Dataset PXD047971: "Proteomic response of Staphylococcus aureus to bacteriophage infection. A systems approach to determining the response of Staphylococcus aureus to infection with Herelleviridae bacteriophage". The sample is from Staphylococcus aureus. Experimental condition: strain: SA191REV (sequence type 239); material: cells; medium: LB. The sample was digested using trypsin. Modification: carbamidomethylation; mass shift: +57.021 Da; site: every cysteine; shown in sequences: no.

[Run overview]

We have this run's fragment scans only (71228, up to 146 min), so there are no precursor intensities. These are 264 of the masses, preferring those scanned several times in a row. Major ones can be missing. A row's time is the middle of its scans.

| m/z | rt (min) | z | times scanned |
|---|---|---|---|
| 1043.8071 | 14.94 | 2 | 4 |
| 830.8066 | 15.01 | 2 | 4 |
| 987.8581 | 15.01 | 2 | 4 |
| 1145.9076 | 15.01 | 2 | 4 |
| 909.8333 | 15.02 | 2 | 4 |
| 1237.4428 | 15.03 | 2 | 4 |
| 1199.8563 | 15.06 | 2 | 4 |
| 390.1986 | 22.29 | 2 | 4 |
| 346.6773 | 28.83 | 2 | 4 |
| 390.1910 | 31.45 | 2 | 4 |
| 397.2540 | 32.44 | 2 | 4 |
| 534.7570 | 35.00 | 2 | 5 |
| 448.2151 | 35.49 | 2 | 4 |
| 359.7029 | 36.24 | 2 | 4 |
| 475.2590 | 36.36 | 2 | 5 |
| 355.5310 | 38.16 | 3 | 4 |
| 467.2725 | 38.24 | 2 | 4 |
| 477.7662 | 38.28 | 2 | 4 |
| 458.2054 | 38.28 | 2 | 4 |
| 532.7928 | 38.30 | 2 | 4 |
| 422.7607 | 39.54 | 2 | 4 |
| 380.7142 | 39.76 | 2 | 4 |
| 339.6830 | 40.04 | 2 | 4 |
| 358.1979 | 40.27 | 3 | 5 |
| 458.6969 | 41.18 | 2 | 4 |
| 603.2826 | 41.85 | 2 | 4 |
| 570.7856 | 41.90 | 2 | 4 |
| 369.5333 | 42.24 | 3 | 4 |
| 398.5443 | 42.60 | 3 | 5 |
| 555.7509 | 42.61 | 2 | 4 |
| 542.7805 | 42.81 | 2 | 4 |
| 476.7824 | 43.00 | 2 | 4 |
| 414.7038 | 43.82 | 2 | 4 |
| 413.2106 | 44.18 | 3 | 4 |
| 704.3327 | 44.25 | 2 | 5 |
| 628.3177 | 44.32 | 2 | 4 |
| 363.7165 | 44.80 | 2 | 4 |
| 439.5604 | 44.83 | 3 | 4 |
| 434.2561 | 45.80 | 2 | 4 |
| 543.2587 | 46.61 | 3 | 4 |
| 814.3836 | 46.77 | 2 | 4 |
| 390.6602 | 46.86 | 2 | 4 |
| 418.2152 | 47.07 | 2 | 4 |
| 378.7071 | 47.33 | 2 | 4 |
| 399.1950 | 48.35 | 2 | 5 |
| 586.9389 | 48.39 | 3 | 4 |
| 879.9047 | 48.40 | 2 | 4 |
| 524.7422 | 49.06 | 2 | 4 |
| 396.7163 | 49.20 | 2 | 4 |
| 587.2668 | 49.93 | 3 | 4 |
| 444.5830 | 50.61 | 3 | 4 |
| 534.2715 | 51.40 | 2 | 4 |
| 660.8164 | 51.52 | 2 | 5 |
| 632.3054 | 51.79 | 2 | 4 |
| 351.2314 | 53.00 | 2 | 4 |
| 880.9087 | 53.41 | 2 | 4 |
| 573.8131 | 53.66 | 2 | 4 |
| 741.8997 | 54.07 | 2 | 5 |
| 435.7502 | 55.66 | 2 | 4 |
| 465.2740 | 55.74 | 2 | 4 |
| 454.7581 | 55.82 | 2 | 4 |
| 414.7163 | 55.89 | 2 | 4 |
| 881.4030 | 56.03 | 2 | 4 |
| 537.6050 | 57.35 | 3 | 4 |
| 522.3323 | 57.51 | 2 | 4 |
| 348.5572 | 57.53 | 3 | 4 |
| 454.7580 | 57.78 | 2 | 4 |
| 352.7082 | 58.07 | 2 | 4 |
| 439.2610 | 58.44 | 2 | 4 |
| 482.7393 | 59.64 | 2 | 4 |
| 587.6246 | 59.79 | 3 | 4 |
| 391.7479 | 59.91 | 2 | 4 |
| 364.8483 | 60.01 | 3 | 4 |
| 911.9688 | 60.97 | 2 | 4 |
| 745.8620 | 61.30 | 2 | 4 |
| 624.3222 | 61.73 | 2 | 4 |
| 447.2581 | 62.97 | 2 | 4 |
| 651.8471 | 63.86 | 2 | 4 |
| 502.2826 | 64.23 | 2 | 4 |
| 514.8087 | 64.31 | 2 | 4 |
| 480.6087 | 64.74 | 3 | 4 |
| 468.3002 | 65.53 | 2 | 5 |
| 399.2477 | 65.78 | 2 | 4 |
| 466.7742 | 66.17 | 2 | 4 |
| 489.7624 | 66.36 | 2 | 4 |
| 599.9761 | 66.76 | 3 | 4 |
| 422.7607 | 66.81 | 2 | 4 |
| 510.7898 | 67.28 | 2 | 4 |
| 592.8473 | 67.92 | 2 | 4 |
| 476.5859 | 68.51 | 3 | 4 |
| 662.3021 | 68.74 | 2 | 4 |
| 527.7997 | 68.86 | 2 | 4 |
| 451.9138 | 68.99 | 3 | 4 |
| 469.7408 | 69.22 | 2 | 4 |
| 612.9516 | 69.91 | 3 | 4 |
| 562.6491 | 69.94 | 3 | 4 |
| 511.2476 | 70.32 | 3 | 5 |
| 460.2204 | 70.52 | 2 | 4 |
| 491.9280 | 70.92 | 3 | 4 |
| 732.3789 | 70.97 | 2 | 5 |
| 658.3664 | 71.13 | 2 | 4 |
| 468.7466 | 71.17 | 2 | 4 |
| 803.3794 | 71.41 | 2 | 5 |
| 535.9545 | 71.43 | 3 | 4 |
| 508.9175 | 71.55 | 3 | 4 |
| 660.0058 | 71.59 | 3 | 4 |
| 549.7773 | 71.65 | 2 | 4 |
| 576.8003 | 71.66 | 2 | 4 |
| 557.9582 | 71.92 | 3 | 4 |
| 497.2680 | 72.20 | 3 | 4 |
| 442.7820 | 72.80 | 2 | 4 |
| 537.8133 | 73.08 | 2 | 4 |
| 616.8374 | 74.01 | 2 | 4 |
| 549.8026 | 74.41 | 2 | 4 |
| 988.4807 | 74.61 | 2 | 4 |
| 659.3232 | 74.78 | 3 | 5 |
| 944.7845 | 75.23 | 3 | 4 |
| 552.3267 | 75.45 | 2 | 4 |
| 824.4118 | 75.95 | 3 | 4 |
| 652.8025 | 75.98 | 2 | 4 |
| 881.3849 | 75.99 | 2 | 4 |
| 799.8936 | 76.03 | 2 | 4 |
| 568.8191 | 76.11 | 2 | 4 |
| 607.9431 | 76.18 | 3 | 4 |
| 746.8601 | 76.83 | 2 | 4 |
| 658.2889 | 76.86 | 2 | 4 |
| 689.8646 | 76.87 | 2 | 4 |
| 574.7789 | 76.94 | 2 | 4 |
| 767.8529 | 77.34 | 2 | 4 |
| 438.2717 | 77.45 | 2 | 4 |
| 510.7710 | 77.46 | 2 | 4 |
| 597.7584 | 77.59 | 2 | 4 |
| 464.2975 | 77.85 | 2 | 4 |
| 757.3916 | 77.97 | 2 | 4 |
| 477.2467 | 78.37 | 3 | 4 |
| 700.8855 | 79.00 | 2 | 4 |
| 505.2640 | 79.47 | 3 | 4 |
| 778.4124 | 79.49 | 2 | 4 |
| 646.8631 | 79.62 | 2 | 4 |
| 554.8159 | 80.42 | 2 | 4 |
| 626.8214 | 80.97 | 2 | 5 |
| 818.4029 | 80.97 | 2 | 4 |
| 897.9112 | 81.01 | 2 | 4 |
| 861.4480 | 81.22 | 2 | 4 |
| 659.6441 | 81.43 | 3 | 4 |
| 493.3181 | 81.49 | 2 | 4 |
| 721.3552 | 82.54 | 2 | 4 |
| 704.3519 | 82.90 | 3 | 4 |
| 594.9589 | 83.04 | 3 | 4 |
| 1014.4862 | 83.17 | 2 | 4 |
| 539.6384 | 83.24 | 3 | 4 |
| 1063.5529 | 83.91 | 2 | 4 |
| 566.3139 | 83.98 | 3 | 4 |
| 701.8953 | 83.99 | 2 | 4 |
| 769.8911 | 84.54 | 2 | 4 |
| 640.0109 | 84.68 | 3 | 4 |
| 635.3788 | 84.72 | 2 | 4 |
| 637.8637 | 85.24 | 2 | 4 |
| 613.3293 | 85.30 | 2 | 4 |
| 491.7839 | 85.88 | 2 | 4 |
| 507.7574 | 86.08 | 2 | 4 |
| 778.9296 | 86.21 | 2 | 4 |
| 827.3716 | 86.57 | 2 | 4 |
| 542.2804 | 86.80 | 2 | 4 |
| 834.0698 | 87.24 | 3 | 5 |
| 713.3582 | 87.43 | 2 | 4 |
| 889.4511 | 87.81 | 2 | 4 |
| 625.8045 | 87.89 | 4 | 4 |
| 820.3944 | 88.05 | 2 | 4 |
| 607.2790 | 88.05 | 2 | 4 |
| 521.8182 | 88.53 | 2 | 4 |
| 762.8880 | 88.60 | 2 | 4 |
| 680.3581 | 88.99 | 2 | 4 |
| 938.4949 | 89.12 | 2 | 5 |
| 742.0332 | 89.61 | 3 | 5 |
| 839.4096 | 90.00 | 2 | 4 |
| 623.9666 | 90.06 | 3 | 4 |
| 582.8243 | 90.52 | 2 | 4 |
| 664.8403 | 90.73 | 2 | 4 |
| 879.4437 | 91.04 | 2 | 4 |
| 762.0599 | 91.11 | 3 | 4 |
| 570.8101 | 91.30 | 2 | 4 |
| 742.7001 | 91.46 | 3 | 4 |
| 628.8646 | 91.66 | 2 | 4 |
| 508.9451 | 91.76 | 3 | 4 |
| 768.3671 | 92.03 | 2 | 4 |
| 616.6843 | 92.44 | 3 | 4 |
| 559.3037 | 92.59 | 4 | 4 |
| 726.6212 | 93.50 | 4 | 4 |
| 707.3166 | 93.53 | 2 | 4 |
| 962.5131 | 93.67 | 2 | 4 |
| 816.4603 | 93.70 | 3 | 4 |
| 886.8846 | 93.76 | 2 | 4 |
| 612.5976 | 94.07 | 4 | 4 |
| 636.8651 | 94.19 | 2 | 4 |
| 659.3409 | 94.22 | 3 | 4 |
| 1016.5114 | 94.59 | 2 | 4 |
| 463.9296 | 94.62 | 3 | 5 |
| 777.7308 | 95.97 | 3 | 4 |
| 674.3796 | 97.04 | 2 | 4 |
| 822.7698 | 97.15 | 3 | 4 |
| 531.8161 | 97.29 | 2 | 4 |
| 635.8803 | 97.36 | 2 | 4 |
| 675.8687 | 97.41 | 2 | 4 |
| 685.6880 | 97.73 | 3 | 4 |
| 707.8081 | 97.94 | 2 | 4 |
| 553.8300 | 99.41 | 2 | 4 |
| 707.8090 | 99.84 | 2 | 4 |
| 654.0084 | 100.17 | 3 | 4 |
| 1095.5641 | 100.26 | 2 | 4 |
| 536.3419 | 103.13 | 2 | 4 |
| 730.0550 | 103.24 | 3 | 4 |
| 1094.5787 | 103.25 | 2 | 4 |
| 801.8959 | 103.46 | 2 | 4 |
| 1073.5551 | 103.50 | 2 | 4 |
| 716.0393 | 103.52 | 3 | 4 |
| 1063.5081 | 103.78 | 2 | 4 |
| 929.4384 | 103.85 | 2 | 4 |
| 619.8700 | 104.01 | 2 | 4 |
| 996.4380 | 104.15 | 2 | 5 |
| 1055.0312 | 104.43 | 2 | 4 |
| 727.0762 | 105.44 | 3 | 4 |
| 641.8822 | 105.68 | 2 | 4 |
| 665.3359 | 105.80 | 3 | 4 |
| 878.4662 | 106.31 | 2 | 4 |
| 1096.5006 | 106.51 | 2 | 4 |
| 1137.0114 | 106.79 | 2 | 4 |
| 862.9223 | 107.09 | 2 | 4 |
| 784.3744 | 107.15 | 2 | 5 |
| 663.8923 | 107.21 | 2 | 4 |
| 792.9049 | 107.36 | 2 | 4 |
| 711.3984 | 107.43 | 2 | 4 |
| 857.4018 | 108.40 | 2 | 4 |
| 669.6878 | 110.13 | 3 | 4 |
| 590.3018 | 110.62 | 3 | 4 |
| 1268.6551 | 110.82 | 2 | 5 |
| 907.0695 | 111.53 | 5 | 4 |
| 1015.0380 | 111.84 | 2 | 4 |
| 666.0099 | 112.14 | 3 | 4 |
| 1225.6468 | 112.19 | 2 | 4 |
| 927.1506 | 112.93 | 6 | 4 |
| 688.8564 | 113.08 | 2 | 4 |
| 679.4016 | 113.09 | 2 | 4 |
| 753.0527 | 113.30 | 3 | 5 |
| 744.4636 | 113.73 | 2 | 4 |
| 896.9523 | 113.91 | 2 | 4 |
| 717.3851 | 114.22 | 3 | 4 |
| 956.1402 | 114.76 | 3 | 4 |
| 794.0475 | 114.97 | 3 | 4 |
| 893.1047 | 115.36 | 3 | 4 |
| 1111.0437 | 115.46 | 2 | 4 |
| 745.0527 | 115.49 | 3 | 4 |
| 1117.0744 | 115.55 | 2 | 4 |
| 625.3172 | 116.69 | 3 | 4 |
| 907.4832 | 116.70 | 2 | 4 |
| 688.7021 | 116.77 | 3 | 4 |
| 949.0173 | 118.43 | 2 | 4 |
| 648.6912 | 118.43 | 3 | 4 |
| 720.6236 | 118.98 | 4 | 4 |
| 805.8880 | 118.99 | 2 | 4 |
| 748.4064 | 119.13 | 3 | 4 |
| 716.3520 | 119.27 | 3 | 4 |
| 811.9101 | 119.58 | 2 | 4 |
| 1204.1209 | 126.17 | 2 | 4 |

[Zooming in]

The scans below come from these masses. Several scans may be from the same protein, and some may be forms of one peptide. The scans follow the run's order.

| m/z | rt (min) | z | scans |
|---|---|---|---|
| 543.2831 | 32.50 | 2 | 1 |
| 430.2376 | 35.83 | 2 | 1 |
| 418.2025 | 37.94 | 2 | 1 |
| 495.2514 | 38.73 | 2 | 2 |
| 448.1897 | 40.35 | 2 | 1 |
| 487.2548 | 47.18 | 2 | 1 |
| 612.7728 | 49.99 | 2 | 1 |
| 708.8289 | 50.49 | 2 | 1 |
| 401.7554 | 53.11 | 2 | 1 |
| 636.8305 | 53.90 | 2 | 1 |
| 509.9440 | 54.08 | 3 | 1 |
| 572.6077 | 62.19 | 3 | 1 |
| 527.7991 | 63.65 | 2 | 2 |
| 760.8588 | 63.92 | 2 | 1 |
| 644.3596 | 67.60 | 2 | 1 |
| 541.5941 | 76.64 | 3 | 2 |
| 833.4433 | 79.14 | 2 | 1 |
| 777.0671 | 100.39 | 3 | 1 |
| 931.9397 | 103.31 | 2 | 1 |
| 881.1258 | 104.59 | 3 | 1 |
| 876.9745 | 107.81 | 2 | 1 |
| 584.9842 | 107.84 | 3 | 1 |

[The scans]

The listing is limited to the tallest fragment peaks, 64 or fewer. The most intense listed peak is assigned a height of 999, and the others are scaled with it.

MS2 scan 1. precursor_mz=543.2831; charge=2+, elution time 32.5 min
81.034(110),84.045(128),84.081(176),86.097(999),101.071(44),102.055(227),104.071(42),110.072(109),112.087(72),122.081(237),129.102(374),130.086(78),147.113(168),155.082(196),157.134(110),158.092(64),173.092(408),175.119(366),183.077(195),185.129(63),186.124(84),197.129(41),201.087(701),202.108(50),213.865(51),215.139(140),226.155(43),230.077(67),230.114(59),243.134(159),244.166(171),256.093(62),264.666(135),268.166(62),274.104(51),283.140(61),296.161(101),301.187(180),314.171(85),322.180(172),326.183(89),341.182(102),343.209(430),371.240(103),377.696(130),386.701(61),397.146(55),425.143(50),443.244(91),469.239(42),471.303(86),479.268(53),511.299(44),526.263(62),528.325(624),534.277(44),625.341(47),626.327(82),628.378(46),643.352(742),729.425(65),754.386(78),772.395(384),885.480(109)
Ions assigned:
| m/z | ion |
|---|---|
| 175.119 | y1 |
| 343.209 | y3 |
| 471.303 | y4 |
| 528.325 | y5 |
| 264.666 | y5(2+) |
| 643.352 | y6 |
| 322.180 | y6(2+) |
| 772.395 | y7 |
| 386.701 | y7(2+) |
| 885.480 | y8 |
| 443.244 | y8(2+) |
| 201.087 | b2 |
| 314.171 | b3 |
| 158.092 | y1-NH3 |
| 326.183 | y3-NH3 |
| 511.299 | y5-NH3 |
| 626.327 | y6-NH3 |
| 754.386 | y7-H2O |
| 377.696 | y7-H2O(2+) |
| 183.077 | b2-H2O |
| 296.161 | b3-H2O |
| 102.055 | a1 |
| 173.092 | a2 |
| 534.277 | parent-H2O(2+) |
| 157.134 | internal AL-CO |
| 185.129 | internal AL |
| 186.124 | internal GK |
| 215.139 | internal LE-CO |
| 226.155 | internal KP |
| 243.134 | internal LE |
| 84.045 | imm. E-H2O |
| 84.081 | imm. K-NH3 |
| 86.097 | imm. L/I |
| 112.087 | imm. R-NH3 |
Assignment: EALEN[Deamidated]GKPAR
Chance of being right: 99%
Source protein: Ribosome-binding ATPase YchF (ychF, A0A380EEK2)

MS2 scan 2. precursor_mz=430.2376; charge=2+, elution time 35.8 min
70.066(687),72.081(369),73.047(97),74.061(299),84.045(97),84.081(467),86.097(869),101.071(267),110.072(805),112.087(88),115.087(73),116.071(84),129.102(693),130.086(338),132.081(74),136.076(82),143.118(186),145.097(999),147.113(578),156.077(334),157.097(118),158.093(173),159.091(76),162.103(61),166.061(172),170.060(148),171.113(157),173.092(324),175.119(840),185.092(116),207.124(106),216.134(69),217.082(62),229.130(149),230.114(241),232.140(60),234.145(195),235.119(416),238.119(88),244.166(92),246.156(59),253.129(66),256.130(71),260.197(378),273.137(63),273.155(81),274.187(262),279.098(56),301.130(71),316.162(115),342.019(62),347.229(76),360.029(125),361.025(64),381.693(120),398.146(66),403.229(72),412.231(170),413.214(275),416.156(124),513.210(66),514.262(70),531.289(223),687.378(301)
Ions assigned:
| m/z | ion |
|---|---|
| 175.119 | y1 |
| 274.187 | y2 |
| 403.229 | y3 |
| 531.289 | y4 |
| 687.378 | y6 |
| 173.092 | b2 |
| 230.114 | b3 |
| 158.093 | y1-NH3 |
| 514.262 | y4-NH3 |
| 74.061 | a1 |
| 145.097 | a2 |
| 72.081 | imm. V |
| 84.045 | imm. E-H2O |
| 101.071 | imm. Q |
| 112.087 | imm. R-NH3 |
Assignment: TAGVQEVR
Chance of being right: 99%
Source protein: Ribosome-binding ATPase YchF (ychF, A0A380EEK2)

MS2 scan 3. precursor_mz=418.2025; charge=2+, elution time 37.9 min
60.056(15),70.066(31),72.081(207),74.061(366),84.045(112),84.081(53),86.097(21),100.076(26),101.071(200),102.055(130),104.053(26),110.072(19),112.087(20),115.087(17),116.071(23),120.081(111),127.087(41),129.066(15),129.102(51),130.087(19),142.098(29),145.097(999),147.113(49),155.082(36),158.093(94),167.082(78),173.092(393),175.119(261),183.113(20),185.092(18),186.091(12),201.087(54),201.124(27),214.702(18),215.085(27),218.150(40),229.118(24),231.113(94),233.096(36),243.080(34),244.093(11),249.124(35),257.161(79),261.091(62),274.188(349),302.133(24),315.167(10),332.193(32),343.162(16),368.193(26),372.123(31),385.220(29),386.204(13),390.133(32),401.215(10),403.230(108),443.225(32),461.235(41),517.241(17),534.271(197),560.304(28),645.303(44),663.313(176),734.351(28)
Ions assigned:
| m/z | ion |
|---|---|
| 175.119 | y1 |
| 274.188 | y2 |
| 403.230 | y3 |
| 534.271 | y4 |
| 663.313 | y5 |
| 734.351 | y6 |
| 173.092 | b2 |
| 302.133 | b3 |
| 158.093 | y1-NH3 |
| 257.161 | y2-NH3 |
| 385.220 | y3-H2O |
| 386.204 | y3-NH3 |
| 517.241 | y4-NH3 |
| 645.303 | y5-H2O |
| 155.082 | b2-H2O |
| 74.061 | a1 |
| 145.097 | a2 |
| 201.087 | internal AE |
| 201.124 | internal EV-CO |
| 229.118 | internal EV |
| 233.096 | internal EM-CO |
| 243.080 | internal EM-H2O |
| 261.091 | internal EM |
| 372.123 | internal EME-H2O |
| 390.133 | internal EME |
| 72.081 | imm. V |
| 84.045 | imm. E-H2O |
| 102.055 | imm. E |
| 104.053 | imm. M |
| 112.087 | imm. R-NH3 |
Assignment: TAEMEVR
Chance of being right: 99%
Source protein: Ribosome-binding ATPase YchF (ychF, A0A380EEK2)

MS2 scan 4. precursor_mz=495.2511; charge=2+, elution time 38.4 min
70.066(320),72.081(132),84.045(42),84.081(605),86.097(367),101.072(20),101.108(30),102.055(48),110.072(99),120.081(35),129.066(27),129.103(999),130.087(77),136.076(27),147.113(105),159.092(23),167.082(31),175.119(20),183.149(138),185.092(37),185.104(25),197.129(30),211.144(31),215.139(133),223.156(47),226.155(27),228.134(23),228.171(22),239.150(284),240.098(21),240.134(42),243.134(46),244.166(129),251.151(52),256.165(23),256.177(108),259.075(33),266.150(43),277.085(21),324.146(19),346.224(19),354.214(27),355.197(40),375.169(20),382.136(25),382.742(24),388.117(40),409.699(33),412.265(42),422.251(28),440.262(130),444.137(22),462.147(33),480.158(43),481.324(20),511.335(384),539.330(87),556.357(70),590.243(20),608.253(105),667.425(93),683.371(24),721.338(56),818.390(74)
Ions assigned:
| m/z | ion |
|---|---|
| 147.113 | y1 |
| 244.166 | y2 |
| 243.134 | b2 |
| 129.103 | y1-H2O |
| 130.087 | y1-NH3 |
| 226.155 | y2-H2O |
| 354.214 | y3-H2O |
| 355.197 | y3-NH3 |
| 683.371 | y6-CH4SO |
| 215.139 | a2 |
| 375.169 | internal M[Oxidation]VQ |
| 70.066 | imm. P |
| 72.081 | imm. V |
| 84.045 | imm. E-H2O |
| 84.081 | imm. K-NH3 |
| 86.097 | imm. L/I |
| 101.072 | imm. Q |
| 101.108 | imm. K |
| 102.055 | imm. E |
Assignment: LEEM[Oxidation]VQPK
Chance of being right: 90%
Source protein: Ribosome-binding ATPase YchF (ychF, A0A380EEK2)

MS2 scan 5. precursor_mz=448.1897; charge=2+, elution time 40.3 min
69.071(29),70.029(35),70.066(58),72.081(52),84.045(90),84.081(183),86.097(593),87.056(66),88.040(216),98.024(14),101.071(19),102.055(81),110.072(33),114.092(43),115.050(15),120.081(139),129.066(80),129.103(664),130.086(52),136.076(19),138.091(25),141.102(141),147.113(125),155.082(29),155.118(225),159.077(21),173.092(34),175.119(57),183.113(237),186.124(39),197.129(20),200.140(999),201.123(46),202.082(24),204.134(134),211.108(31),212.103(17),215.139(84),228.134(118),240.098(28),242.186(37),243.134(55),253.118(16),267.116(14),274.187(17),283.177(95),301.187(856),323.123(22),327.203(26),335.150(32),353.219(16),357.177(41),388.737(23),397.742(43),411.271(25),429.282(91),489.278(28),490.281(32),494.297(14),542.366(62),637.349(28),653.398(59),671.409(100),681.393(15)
Ions assigned: -
Assignment: unknown

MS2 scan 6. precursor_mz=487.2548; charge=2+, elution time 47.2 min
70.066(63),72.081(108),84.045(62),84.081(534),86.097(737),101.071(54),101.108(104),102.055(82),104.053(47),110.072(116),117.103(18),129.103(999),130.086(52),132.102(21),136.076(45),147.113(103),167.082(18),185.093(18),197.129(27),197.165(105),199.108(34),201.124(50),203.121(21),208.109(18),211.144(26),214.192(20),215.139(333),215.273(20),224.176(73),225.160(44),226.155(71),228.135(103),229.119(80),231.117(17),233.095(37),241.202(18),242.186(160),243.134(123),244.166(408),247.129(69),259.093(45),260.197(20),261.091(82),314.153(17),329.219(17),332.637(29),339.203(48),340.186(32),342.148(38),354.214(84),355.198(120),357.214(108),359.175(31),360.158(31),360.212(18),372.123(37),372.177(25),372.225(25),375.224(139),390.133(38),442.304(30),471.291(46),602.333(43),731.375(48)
Against scan 4, the neutral mass is about 15.99 Da lighter. Shared peaks include that scan's b2, y1 and y2.
Ions assigned:
| m/z | ion |
|---|---|
| 147.113 | y1 |
| 244.166 | y2 |
| 372.225 | y3 |
| 471.291 | y4 |
| 602.333 | y5 |
| 731.375 | y6 |
| 243.134 | b2 |
| 372.177 | b3 |
| 129.103 | y1-H2O |
| 130.086 | y1-NH3 |
| 226.155 | y2-H2O |
| 354.214 | y3-H2O |
| 355.198 | y3-NH3 |
| 215.139 | a2 |
| 342.148 | internal EMV-H2O |
| 359.175 | internal MVQ |
| 360.158 | internal EMV |
| 372.123 | internal EEM-H2O |
| 390.133 | internal EEM |
| 70.066 | imm. P |
| 72.081 | imm. V |
| 84.045 | imm. E-H2O |
| 84.081 | imm. K-NH3 |
| 86.097 | imm. L/I |
| 101.071 | imm. Q |
| 101.108 | imm. K |
| 102.055 | imm. E |
| 104.053 | imm. M |
Assignment: LEEMVQPK
Chance of being right: 99%
Source protein: Ribosome-binding ATPase YchF (ychF, A0A380EEK2)

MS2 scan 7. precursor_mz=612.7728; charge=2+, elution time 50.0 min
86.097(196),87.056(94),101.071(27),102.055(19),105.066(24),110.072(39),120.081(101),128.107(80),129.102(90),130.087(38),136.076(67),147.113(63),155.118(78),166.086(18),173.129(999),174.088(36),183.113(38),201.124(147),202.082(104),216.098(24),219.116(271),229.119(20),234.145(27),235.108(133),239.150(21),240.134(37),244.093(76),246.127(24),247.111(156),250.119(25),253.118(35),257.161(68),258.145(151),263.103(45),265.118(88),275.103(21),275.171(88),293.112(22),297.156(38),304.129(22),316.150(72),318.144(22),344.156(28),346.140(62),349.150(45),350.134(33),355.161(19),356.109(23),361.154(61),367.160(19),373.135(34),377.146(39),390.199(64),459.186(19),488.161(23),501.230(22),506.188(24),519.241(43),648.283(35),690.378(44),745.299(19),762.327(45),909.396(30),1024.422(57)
Ions assigned:
| m/z | ion |
|---|---|
| 147.113 | y1 |
| 275.171 | y2 |
| 390.199 | y3 |
| 519.241 | y4 |
| 648.283 | y5 |
| 762.327 | y6 |
| 909.396 | y7 |
| 1024.422 | y8 |
| 201.124 | b2 |
| 316.150 | b3 |
| 129.102 | y1-H2O |
| 130.087 | y1-NH3 |
| 257.161 | y2-H2O |
| 258.145 | y2-NH3 |
| 501.230 | y4-H2O |
| 745.299 | y6-NH3 |
| 183.113 | b2-H2O |
| 173.129 | a2 |
| 216.098 | internal NE-CO |
| 229.119 | internal ID |
| 235.108 | internal DF-CO |
| 244.093 | internal NE |
| 263.103 | internal DF |
| 373.135 | internal NEE |
| 377.146 | internal DFN |
| 488.161 | internal NEED |
| 506.188 | internal DFNE |
| 86.097 | imm. L/I |
| 87.056 | imm. N |
| 101.071 | imm. Q |
| 102.055 | imm. E |
| 120.081 | imm. F |
Assignment: SIDFNEEDQK
Chance of being right: 99%
Source protein: Ribosome-binding ATPase YchF (ychF, A0A380EEK2)

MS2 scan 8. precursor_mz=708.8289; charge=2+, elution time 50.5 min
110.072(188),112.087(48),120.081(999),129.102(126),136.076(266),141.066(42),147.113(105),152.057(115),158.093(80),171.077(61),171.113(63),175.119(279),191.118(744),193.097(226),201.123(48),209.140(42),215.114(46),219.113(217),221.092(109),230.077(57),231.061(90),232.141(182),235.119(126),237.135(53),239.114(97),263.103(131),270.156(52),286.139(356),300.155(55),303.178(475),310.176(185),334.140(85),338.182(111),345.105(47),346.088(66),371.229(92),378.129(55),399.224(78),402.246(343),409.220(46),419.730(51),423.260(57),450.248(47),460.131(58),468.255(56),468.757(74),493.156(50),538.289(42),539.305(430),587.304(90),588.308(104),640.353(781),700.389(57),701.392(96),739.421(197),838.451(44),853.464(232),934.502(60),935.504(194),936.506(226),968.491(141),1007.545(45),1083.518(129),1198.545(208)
Ions assigned:
| m/z | ion |
|---|---|
| 175.119 | y1 |
| 232.141 | y2 |
| 303.178 | y3 |
| 402.246 | y4 |
| 539.305 | y5 |
| 640.353 | y6 |
| 739.421 | y7 |
| 853.464 | y8 |
| 968.491 | y9 |
| 1083.518 | y10 |
| 1198.545 | y11 |
| 219.113 | b2 |
| 334.140 | b3 |
| 158.093 | y1-NH3 |
| 215.114 | y2-NH3 |
| 191.118 | a2 |
| 171.113 | internal VA |
| 201.123 | internal VT |
| 209.140 | internal HV-CO |
| 230.077 | internal DN |
| 231.061 | internal DD |
| 237.135 | internal HV |
| 239.114 | internal TH |
| 263.103 | internal FD |
| 338.182 | internal VTH |
| 345.105 | internal DDN |
| 346.088 | internal DDD |
| 378.129 | internal FDD |
| 409.220 | internal THVA |
| 460.131 | internal DDDN |
| 493.156 | internal FDDD |
| 110.072 | imm. H |
| 112.087 | imm. R-NH3 |
| 120.081 | imm. F |
Assignment: AFDDDNVTHVAGR
Chance of being right: 99%
Source protein: Ribosome-binding ATPase YchF (ychF, A0A380EEK2)

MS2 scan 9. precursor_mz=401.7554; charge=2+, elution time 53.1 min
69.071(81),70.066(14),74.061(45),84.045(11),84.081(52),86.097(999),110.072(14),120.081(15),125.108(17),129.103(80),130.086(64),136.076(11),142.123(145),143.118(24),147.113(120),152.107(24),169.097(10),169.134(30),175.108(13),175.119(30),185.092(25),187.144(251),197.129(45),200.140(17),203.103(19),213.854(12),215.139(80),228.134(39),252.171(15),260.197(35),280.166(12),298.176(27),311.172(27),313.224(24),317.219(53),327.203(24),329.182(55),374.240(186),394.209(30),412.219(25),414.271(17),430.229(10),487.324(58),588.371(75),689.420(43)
Ions assigned:
| m/z | ion |
|---|---|
| 147.113 | y1 |
| 260.197 | y2 |
| 317.219 | y3 |
| 374.240 | y4 |
| 487.324 | y5 |
| 588.371 | y6 |
| 689.420 | y7 |
| 215.139 | b2 |
| 129.103 | y1-H2O |
| 130.086 | y1-NH3 |
| 197.129 | b2-H2O |
| 298.176 | b3-H2O |
| 187.144 | a2 |
| 175.108 | internal TT-CO |
| 185.092 | internal TT-H2O |
| 203.103 | internal TT |
| 228.134 | internal IGG |
| 329.182 | internal TIGG |
| 74.061 | imm. T |
| 84.081 | imm. K-NH3 |
| 86.097 | imm. L/I |
Assignment: ITTIGGIK
Chance of being right: 99%
Source protein: Component of the preprotein translocase (yrbF, W8UX71)

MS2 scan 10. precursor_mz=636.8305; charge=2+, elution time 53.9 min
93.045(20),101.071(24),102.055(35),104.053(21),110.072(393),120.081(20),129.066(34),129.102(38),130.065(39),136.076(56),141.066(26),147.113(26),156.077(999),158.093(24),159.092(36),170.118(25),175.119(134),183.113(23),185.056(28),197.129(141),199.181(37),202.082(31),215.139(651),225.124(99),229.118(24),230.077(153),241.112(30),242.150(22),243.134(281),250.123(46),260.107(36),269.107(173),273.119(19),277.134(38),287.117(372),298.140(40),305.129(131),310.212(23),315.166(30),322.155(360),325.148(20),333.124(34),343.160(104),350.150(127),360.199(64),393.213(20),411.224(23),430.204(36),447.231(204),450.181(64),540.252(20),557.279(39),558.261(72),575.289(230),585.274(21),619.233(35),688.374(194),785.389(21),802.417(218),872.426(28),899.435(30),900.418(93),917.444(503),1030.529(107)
Ions assigned:
| m/z | ion |
|---|---|
| 175.119 | y1 |
| 360.199 | y3 |
| 447.231 | y4 |
| 575.289 | y5 |
| 688.374 | y6 |
| 802.417 | y7 |
| 917.444 | y8 |
| 1030.529 | y9 |
| 243.134 | b2 |
| 158.093 | y1-NH3 |
| 430.204 | y4-NH3 |
| 557.279 | y5-H2O |
| 558.261 | y5-NH3 |
| 785.389 | y7-NH3 |
| 899.435 | y8-H2O |
| 900.418 | y8-NH3 |
| 225.124 | b2-H2O |
| 102.055 | a1 |
| 215.139 | a2 |
| 202.082 | internal N[Deamidated]N-CO |
| 229.118 | internal IN[Deamidated] |
| 230.077 | internal N[Deamidated]N |
| 242.150 | internal IQ |
| 273.119 | internal QSG |
| 343.160 | internal IN[Deamidated]N |
| 101.071 | imm. Q |
Assignment: ELIN[Deamidated]NIQSGQR
Chance of being right: 99%
Source protein: Component of the preprotein translocase (yrbF, W8UX71)

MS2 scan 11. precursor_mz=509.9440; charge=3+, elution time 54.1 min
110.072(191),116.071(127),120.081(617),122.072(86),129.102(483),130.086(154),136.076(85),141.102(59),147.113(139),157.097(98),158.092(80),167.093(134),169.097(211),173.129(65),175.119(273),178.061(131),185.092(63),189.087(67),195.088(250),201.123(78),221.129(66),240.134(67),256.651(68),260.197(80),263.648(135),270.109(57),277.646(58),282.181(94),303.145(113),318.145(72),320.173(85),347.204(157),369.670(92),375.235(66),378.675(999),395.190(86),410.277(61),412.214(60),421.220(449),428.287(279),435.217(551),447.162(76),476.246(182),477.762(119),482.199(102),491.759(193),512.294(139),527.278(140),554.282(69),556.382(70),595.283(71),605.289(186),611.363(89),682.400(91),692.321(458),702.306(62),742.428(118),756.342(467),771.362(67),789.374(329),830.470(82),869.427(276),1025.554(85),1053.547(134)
Ions assigned:
| m/z | ion |
|---|---|
| 147.113 | y1 |
| 260.197 | y2 |
| 428.287 | y4 |
| 556.382 | y5 |
| 195.088 | b2 |
| 482.199 | b5 |
| 595.283 | b6 |
| 129.102 | y1-H2O |
| 130.086 | y1-NH3 |
| 410.277 | y4-H2O |
| 167.093 | a2 |
| 110.072 | imm. H |
| 120.081 | imm. F |
Assignment: GHGTELTFEKPAIK
Chance of being right: 95%
Source protein: Component of the preprotein translocase (yrbF, W8UX71)

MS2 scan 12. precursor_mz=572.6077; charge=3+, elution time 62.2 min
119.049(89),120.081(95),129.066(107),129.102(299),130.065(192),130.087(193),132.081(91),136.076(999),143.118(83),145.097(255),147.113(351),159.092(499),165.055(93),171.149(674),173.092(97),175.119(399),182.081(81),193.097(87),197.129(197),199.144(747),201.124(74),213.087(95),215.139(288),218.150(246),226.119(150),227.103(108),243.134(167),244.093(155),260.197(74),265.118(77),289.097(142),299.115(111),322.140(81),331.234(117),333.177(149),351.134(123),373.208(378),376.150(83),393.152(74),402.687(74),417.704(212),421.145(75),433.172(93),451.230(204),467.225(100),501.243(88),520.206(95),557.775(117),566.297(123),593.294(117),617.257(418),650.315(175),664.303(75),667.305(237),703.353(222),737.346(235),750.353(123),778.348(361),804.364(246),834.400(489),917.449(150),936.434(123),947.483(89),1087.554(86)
Ions assigned:
| m/z | ion |
|---|---|
| 175.119 | y1 |
| 451.230 | y3 |
| 226.119 | y3(2+) |
| 667.305 | y5 |
| 804.364 | y6 |
| 402.687 | y6(2+) |
| 917.449 | y7 |
| 1087.554 | y9 |
| 173.092 | b2 |
| 145.097 | a2 |
| 120.081 | imm. F |
Assignment: TAPQCAGIIHTDFER
Chance of being right: 99%
Source protein: Ribosome-binding ATPase YchF (ychF, A0A380EEK2)

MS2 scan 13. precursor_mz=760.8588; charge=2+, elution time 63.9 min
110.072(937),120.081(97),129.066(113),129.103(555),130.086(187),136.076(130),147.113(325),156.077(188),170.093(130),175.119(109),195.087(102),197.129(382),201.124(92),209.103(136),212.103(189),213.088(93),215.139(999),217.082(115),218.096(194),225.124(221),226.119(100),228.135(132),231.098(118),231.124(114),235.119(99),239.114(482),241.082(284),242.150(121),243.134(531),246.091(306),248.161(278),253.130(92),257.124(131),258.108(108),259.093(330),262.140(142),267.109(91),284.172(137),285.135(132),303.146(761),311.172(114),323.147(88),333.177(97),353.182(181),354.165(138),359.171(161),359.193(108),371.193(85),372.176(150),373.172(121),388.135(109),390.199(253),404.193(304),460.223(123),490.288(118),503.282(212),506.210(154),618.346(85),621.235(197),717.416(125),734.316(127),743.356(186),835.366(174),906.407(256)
Ions assigned:
| m/z | ion |
|---|---|
| 147.113 | y1 |
| 262.140 | y2 |
| 506.210 | y4 |
| 621.235 | y5 |
| 734.316 | y6 |
| 835.366 | y7 |
| 906.407 | y8 |
| 243.134 | b2 |
| 372.176 | b3 |
| 129.103 | y1-H2O |
| 130.086 | y1-NH3 |
| 373.172 | y3-H2O |
| 225.124 | b2-H2O |
| 354.165 | b3-H2O |
| 215.139 | a2 |
| 388.135 | internal EEE |
Assignment: IEEEIATLDDEDK isolated at M+1
Chance of being right: 99%
Source protein: Ribosome-binding ATPase YchF (ychF, A0A380EEK2)

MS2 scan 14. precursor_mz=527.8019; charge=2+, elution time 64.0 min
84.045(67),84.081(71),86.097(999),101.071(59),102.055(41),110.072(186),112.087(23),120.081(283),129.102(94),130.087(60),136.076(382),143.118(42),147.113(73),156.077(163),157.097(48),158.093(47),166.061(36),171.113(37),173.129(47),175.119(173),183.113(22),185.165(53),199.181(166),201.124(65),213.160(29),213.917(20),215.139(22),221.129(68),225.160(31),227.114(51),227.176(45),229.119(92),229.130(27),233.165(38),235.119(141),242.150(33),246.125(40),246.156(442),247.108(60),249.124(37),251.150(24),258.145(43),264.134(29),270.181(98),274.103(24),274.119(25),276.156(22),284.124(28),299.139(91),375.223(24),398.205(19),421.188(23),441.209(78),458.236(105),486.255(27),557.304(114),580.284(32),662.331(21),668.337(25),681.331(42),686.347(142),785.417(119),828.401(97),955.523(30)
Ions assigned:
| m/z | ion |
|---|---|
| 175.119 | y1 |
| 246.156 | y2 |
| 458.236 | y4 |
| 557.304 | y5 |
| 686.347 | y6 |
| 785.417 | y7 |
| 955.523 | y9 |
| 157.097 | b2 |
| 270.181 | b3 |
| 158.093 | y1-NH3 |
| 229.130 | y2-NH3 |
| 441.209 | y4-NH3 |
| 668.337 | y6-H2O |
| 129.102 | a2 |
| 143.118 | internal GI-CO |
| 171.113 | internal GI |
| 185.165 | internal IV-CO |
| 201.124 | internal VE-CO |
| 213.160 | internal IV |
| 229.119 | internal VE |
| 284.124 | internal PDA |
| 84.045 | imm. E-H2O |
| 86.097 | imm. L/I |
| 102.055 | imm. E |
| 112.087 | imm. R-NH3 |
Assignment: VGIVEVPDAR
Chance of being right: 90%
Source protein: Ribosome-binding ATPase YchF (ychF, A0A380EEK2)

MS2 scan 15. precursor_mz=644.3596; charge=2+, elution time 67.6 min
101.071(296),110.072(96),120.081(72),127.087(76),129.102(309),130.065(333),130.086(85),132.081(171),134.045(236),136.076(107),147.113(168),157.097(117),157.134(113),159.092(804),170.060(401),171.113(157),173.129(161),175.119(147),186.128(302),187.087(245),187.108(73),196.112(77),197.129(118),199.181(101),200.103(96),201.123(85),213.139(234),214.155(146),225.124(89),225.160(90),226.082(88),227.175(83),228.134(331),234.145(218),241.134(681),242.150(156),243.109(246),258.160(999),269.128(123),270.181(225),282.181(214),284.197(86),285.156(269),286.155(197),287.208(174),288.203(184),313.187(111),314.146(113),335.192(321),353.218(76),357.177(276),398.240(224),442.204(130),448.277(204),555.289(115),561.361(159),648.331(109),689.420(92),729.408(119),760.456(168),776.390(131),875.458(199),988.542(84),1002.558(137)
Ions assigned:
| m/z | ion |
|---|---|
| 147.113 | y1 |
| 234.145 | y2 |
| 335.192 | y3 |
| 448.277 | y4 |
| 561.361 | y5 |
| 689.420 | y6 |
| 760.456 | y7 |
| 1002.558 | y9 |
| 286.155 | b2 |
| 129.102 | y1-H2O |
| 130.086 | y1-NH3 |
| 258.160 | a2 |
| 313.187 | internal AQL |
| 314.146 | internal NQA |
| 442.204 | internal NQAQ |
| 101.071 | imm. Q |
| 159.092 | imm. W |
Assignment: WVNQAQLLTSK
Chance of being right: 99%
Source protein: Ribosome-binding ATPase YchF (ychF, A0A380EEK2)
Likely co-fragmented peptide: VSIIVQTAETAR (2+), giving y1 175.119, b2 187.108, y6 648.331, y7 776.390, y8 875.458, y9 988.542

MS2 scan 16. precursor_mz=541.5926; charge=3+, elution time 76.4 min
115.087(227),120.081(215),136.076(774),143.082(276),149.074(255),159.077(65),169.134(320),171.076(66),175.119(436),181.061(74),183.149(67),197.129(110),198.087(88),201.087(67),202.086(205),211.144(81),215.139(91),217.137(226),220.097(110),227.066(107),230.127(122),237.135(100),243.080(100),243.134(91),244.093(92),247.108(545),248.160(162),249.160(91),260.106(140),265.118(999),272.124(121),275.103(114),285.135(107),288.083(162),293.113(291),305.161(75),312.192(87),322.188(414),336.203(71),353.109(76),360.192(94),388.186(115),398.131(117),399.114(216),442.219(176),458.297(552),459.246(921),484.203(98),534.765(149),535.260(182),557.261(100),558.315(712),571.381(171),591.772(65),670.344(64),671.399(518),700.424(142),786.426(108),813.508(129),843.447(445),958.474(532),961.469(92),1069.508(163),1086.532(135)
Ions assigned:
| m/z | ion |
|---|---|
| 175.119 | y1 |
| 322.188 | y2 |
| 459.246 | y3 |
| 230.127 | y3(2+) |
| 558.315 | y4 |
| 671.399 | y5 |
| 336.203 | y5(2+) |
| 786.426 | y6 |
| 843.447 | y7 |
| 958.474 | y8 |
| 1086.532 | y9 |
| 293.113 | b2 |
| 305.161 | y2-NH3 |
| 442.219 | y3-NH3 |
| 1069.508 | y9-NH3 |
| 534.765 | y9-H2O(2+) |
| 535.260 | y9-NH3(2+) |
| 275.103 | b2-H2O |
| 388.186 | b3-H2O |
| 265.118 | a2 |
| 237.135 | internal VH |
| 244.093 | internal QD |
| 260.106 | internal MQ |
| 285.135 | internal HF |
| 288.083 | internal DGD |
| 120.081 | imm. F |
| 136.076 | imm. Y |
Assignment: EYIMQDGDIVHFR
Chance of being right: 99%
Source protein: Ribosome-binding ATPase YchF (ychF, A0A380EEK2)

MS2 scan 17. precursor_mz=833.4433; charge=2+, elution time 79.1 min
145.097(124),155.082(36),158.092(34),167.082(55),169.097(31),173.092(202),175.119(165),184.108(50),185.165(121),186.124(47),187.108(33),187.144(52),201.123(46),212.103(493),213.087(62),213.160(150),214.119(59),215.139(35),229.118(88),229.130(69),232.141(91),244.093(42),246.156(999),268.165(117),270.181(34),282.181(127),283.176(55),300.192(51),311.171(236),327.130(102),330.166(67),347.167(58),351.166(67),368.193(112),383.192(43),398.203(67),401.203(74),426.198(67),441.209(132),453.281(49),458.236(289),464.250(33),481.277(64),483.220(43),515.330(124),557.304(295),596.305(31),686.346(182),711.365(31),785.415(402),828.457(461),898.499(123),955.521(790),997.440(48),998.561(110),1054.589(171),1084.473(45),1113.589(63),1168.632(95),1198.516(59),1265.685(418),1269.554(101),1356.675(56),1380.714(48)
Relative to scan 14, the neutral mass is about 611.28 Da heavier. Shared peaks include scan 14's y1, y2, y4, y5, y6, y7 and y9.
Ions assigned:
| m/z | ion |
|---|---|
| 175.119 | y1 |
| 246.156 | y2 |
| 458.236 | y4 |
| 557.304 | y5 |
| 686.346 | y6 |
| 785.415 | y7 |
| 898.499 | y8 |
| 955.521 | y9 |
| 1054.589 | y10 |
| 1168.632 | y11 |
| 1265.685 | y12 |
| 1380.714 | y13 |
| 173.092 | b2 |
| 401.203 | b4 |
| 711.365 | b7 |
| 158.092 | y1-NH3 |
| 229.130 | y2-NH3 |
| 441.209 | y4-NH3 |
| 155.082 | b2-H2O |
| 268.165 | b3-H2O |
| 383.192 | b4-H2O |
| 145.097 | a2 |
| 184.108 | internal PN-CO |
| 185.165 | internal IV-CO |
| 186.124 | internal NV-CO |
| 187.144 | internal TI-CO |
| 201.123 | internal ID-CO |
| 212.103 | internal PN |
| 213.087 | internal DP |
| 213.160 | internal IV |
| 214.119 | internal NV |
| 215.139 | internal TI |
| 229.118 | internal ID |
| 270.181 | internal VGI |
| 311.171 | internal PNV |
| 327.130 | internal DPN |
| 330.166 | internal TID |
| 368.193 | internal PNVG |
| 426.198 | internal DPNV |
| 481.277 | internal PNVGI |
Assignment: ATIDPNVGIVEVPDAR
Chance of being right: 99%
Source protein: Ribosome-binding ATPase YchF (ychF, A0A380EEK2)

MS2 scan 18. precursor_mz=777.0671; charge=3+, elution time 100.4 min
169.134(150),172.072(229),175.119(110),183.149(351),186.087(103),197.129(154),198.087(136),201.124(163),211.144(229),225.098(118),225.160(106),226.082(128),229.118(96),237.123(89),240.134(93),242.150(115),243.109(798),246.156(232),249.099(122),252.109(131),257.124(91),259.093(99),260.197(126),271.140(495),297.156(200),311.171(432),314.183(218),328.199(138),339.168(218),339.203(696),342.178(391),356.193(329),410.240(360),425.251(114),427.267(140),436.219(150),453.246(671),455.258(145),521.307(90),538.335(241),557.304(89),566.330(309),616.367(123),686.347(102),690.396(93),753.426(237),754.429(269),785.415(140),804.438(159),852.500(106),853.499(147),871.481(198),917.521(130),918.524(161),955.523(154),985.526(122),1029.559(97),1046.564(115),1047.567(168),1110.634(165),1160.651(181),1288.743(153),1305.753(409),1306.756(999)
Relative to scan 17, the neutral mass is about 663.31 Da heavier. Recurring here: scan 17's y1, y2, y5, y6, y7 and y9.
Ions assigned:
| m/z | ion |
|---|---|
| 175.119 | y1 |
| 246.156 | y2 |
| 557.304 | y5 |
| 686.347 | y6 |
| 785.415 | y7 |
| 955.523 | y9 |
| 257.124 | b3 |
Assignment: AANYPFATIDPNVGIVEVPDAR
Chance of being right: 85%
Source protein: Ribosome-binding ATPase YchF (ychF, A0A380EEK2)

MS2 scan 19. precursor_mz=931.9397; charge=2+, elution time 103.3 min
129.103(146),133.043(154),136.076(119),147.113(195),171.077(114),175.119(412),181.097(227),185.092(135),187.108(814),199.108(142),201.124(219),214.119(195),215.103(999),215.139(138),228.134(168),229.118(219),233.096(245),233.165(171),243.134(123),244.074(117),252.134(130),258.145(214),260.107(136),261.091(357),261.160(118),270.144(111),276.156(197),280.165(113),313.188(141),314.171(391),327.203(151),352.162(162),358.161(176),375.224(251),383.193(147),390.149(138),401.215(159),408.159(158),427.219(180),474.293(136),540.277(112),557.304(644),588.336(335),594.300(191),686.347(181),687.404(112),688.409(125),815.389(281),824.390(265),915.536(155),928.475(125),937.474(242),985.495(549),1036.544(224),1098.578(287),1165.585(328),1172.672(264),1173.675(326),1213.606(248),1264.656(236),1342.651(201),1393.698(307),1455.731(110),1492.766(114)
Ions assigned:
| m/z | ion |
|---|---|
| 175.119 | y1 |
| 557.304 | y5 |
| 686.347 | y6 |
| 815.389 | y7 |
| 928.475 | y8 |
| 985.495 | y9 |
| 1098.578 | y10 |
| 1213.606 | y11 |
| 1342.651 | y12 |
| 1455.731 | y13 |
| 261.091 | b2 |
| 408.159 | b3 |
| 540.277 | y5-NH3 |
| 390.149 | b3-H2O |
| 233.096 | a2 |
| 358.161 | internal LED |
| 383.193 | internal PGLD |
Assignment: EMFLEDLGIEEPGLDR
Chance of being right: 90%
Source protein: Ribosome-binding ATPase YchF (ychF, A0A380EEK2)

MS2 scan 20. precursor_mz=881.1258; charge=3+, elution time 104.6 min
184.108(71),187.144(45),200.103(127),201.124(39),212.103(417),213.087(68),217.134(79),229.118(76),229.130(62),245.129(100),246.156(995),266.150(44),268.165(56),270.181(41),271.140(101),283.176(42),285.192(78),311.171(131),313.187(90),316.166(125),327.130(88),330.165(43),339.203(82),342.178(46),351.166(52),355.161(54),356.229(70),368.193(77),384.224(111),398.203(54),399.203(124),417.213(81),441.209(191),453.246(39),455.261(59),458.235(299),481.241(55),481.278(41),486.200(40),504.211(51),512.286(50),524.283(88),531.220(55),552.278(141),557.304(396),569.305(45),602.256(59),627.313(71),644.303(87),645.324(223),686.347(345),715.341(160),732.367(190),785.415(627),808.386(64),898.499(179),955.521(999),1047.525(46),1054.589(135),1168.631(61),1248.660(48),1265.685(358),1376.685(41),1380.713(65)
Compared with scan 18, this peptide measures about 312.18 Da heavier. Recurring here: that scan's y2, y5, y6, y7 and y9. Shifted by that mass: scan 18's b3 to 569.305 (b7 here).
Ions assigned:
| m/z | ion |
|---|---|
| 246.156 | y2 |
| 458.235 | y4 |
| 557.304 | y5 |
| 686.347 | y6 |
| 785.415 | y7 |
| 898.499 | y8 |
| 955.521 | y9 |
| 1054.589 | y10 |
| 1168.631 | y11 |
| 1265.685 | y12 |
| 1380.713 | y13 |
| 200.103 | b3 |
| 313.187 | b4 |
| 384.224 | b5 |
| 455.261 | b6 |
| 569.305 | b7 |
| 732.367 | b8 |
| 1047.525 | b11 |
| 1376.685 | b14 |
| 229.130 | y2-NH3 |
| 441.209 | y4-NH3 |
| 1248.660 | y12-NH3 |
| 552.278 | b7-NH3 |
| 715.341 | b8-NH3 |
| 285.192 | a4 |
| 356.229 | a5 |
| 184.108 | internal PN-CO |
| 201.124 | internal ID-CO |
| 212.103 | internal PN |
| 213.087 | internal DP |
| 217.134 | internal PF-CO |
| 229.118 | internal ID |
| 245.129 | internal PF |
| 270.181 | internal VGI |
| 271.140 | internal NVG |
| 311.171 | internal PNV |
| 316.166 | internal PFA |
| 327.130 | internal DPN |
| 330.165 | internal TID |
| 368.193 | internal PNVG |
| 417.213 | internal PFAT |
| 481.278 | internal PNVGI |
| 645.324 | internal PFATID |
Assignment: AGALAANYPFATIDPNVGIVEVPDAR
Chance of being right: 99%
Source protein: Ribosome-binding ATPase YchF (ychF, A0A380EEK2)

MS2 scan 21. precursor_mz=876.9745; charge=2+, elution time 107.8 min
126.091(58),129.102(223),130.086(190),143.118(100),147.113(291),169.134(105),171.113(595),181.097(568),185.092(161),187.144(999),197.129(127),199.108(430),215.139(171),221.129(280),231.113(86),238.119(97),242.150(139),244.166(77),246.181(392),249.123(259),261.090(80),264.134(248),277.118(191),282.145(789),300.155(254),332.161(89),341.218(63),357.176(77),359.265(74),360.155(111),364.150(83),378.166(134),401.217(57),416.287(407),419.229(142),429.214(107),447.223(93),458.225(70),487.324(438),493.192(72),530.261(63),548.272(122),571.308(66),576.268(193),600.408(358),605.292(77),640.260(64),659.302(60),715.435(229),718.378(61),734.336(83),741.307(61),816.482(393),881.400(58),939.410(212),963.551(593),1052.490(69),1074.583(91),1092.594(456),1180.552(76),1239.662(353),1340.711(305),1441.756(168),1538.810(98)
Ions assigned:
| m/z | ion |
|---|---|
| 147.113 | y1 |
| 246.181 | y2 |
| 359.265 | y3 |
| 416.287 | y4 |
| 487.324 | y5 |
| 600.408 | y6 |
| 715.435 | y7 |
| 816.482 | y8 |
| 963.551 | y9 |
| 1092.594 | y10 |
| 1239.662 | y11 |
| 1340.711 | y12 |
| 1441.756 | y13 |
| 1538.810 | y14 |
| 215.139 | b2 |
| 129.102 | y1-H2O |
| 130.086 | y1-NH3 |
| 1074.583 | y10-H2O |
| 197.129 | b2-H2O |
| 187.144 | a2 |
| 143.118 | internal GI-CO |
| 171.113 | internal GI |
| 181.097 | internal PT-H2O |
| 199.108 | internal PT |
| 221.129 | internal TF-CO |
| 231.113 | internal TF-H2O |
| 242.150 | internal IAG |
| 249.123 | internal TF |
| 277.118 | internal FE |
| 282.145 | internal PTT-H2O |
| 300.155 | internal PTT |
| 341.218 | internal AGIV |
| 357.176 | internal DIAG |
| 360.155 | internal TFE-H2O |
| 364.150 | internal FTD |
| 378.166 | internal TFE |
| 447.223 | internal PTTF |
| 493.192 | internal EFTD |
| 576.268 | internal PTTFE |
Assignment: TLPTTFEFTDIAGIVK
Chance of being right: 90%
Alternative assignments: TIPTTFEFTDIAGIVK (prob. 10%)
These differ only by I and L, which have the same mass.
Source protein: Ribosome-binding ATPase YchF (ychF, A0A380EEK2)

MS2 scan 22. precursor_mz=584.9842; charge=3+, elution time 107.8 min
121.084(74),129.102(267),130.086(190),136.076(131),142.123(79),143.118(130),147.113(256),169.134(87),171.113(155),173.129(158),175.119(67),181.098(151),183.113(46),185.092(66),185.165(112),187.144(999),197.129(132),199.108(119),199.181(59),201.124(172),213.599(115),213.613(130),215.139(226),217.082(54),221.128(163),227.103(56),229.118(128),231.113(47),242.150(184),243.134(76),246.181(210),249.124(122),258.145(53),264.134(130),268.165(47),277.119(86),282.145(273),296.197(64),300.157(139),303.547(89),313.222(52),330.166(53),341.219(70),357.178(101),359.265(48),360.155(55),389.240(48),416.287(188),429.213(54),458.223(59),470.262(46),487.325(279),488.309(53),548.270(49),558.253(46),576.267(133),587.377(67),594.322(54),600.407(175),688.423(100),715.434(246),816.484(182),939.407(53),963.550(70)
The same neutral mass as scan 21, at another charge and at about the same time. Recurring here: scan 21's y2, y3, y4, y5, y6, y7, y8 and y9.
Ions assigned:
| m/z | ion |
|---|---|
| 147.113 | y1 |
| 246.181 | y2 |
| 359.265 | y3 |
| 416.287 | y4 |
| 487.325 | y5 |
| 600.407 | y6 |
| 715.434 | y7 |
| 816.484 | y8 |
| 963.550 | y9 |
| 215.139 | b2 |
| 129.102 | y1-H2O |
| 130.086 | y1-NH3 |
| 197.129 | b2-H2O |
| 187.144 | a2 |
| 242.150 | internal IAG |
| 282.145 | internal PTT-H2O |
| 300.157 | internal PTT |
| 330.166 | internal TDI |
| 341.219 | internal AGIV |
| 357.178 | internal DIAG |
| 576.267 | internal PTTFE |
Assignment: TLPTTFEFTDIAGIVK
Chance of being right: 90%
Alternative assignments: TIPTTFEFTDIAGIVK (prob. 10%)
These differ only by I and L, which have the same mass.
Source protein: Ribosome-binding ATPase YchF (ychF, A0A380EEK2)

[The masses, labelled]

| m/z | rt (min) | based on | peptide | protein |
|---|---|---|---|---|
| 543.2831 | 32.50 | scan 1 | EALEN[Deamidated]GKPAR | ychF |
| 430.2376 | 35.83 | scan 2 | TAGVQEVR | ychF |
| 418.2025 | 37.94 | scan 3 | TAEMEVR | ychF |
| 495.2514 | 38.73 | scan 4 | LEEM[Oxidation]VQPK | ychF |
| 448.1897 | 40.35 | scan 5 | unlabelled | - |
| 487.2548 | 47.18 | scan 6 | LEEMVQPK | ychF |
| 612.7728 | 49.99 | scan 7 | SIDFNEEDQK | ychF |
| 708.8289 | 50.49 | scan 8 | AFDDDNVTHVAGR | ychF |
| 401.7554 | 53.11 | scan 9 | ITTIGGIK | yrbF |
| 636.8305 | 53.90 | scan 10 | ELIN[Deamidated]NIQSGQR | yrbF |
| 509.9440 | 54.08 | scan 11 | GHGTELTFEKPAIK | yrbF |
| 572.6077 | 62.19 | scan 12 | TAPQCAGIIHTDFER | ychF |
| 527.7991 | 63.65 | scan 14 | VGIVEVPDAR | ychF |
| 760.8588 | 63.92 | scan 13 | IEEEIATLDDEDK isolated at M+1 | ychF |
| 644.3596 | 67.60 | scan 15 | WVNQAQLLTSK | ychF |
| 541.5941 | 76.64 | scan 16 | EYIMQDGDIVHFR | ychF |
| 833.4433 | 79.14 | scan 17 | ATIDPNVGIVEVPDAR | ychF |
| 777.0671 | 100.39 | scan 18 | AANYPFATIDPNVGIVEVPDAR | ychF |
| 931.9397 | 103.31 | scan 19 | EMFLEDLGIEEPGLDR | ychF |
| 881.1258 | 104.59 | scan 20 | AGALAANYPFATIDPNVGIVEVPDAR | ychF |
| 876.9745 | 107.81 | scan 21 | TLPTTFEFTDIAGIVK | ychF |
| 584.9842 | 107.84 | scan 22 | TLPTTFEFTDIAGIVK | ychF |

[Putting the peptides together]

- Scans 1, 2, 3, 4, 6, 7, 8, 12, 13, 14, 15, 16, 17, 18, 19, 20, 21 and 22: 16 peptides of Ribosome-binding ATPase YchF (ychF, A0A380EEK2). These scans cover residues 25-50, 54-61, 63-78, 106-118, 157-163, 170-200, 242-270, 286-293, 302-316 and 350-362 of its 367 residues.
- Scans 9, 10 and 11: 3 peptides of Component of the preprotein translocase (yrbF, W8UX71). These scans cover residues 33-51 and 68-81 of its 86 residues.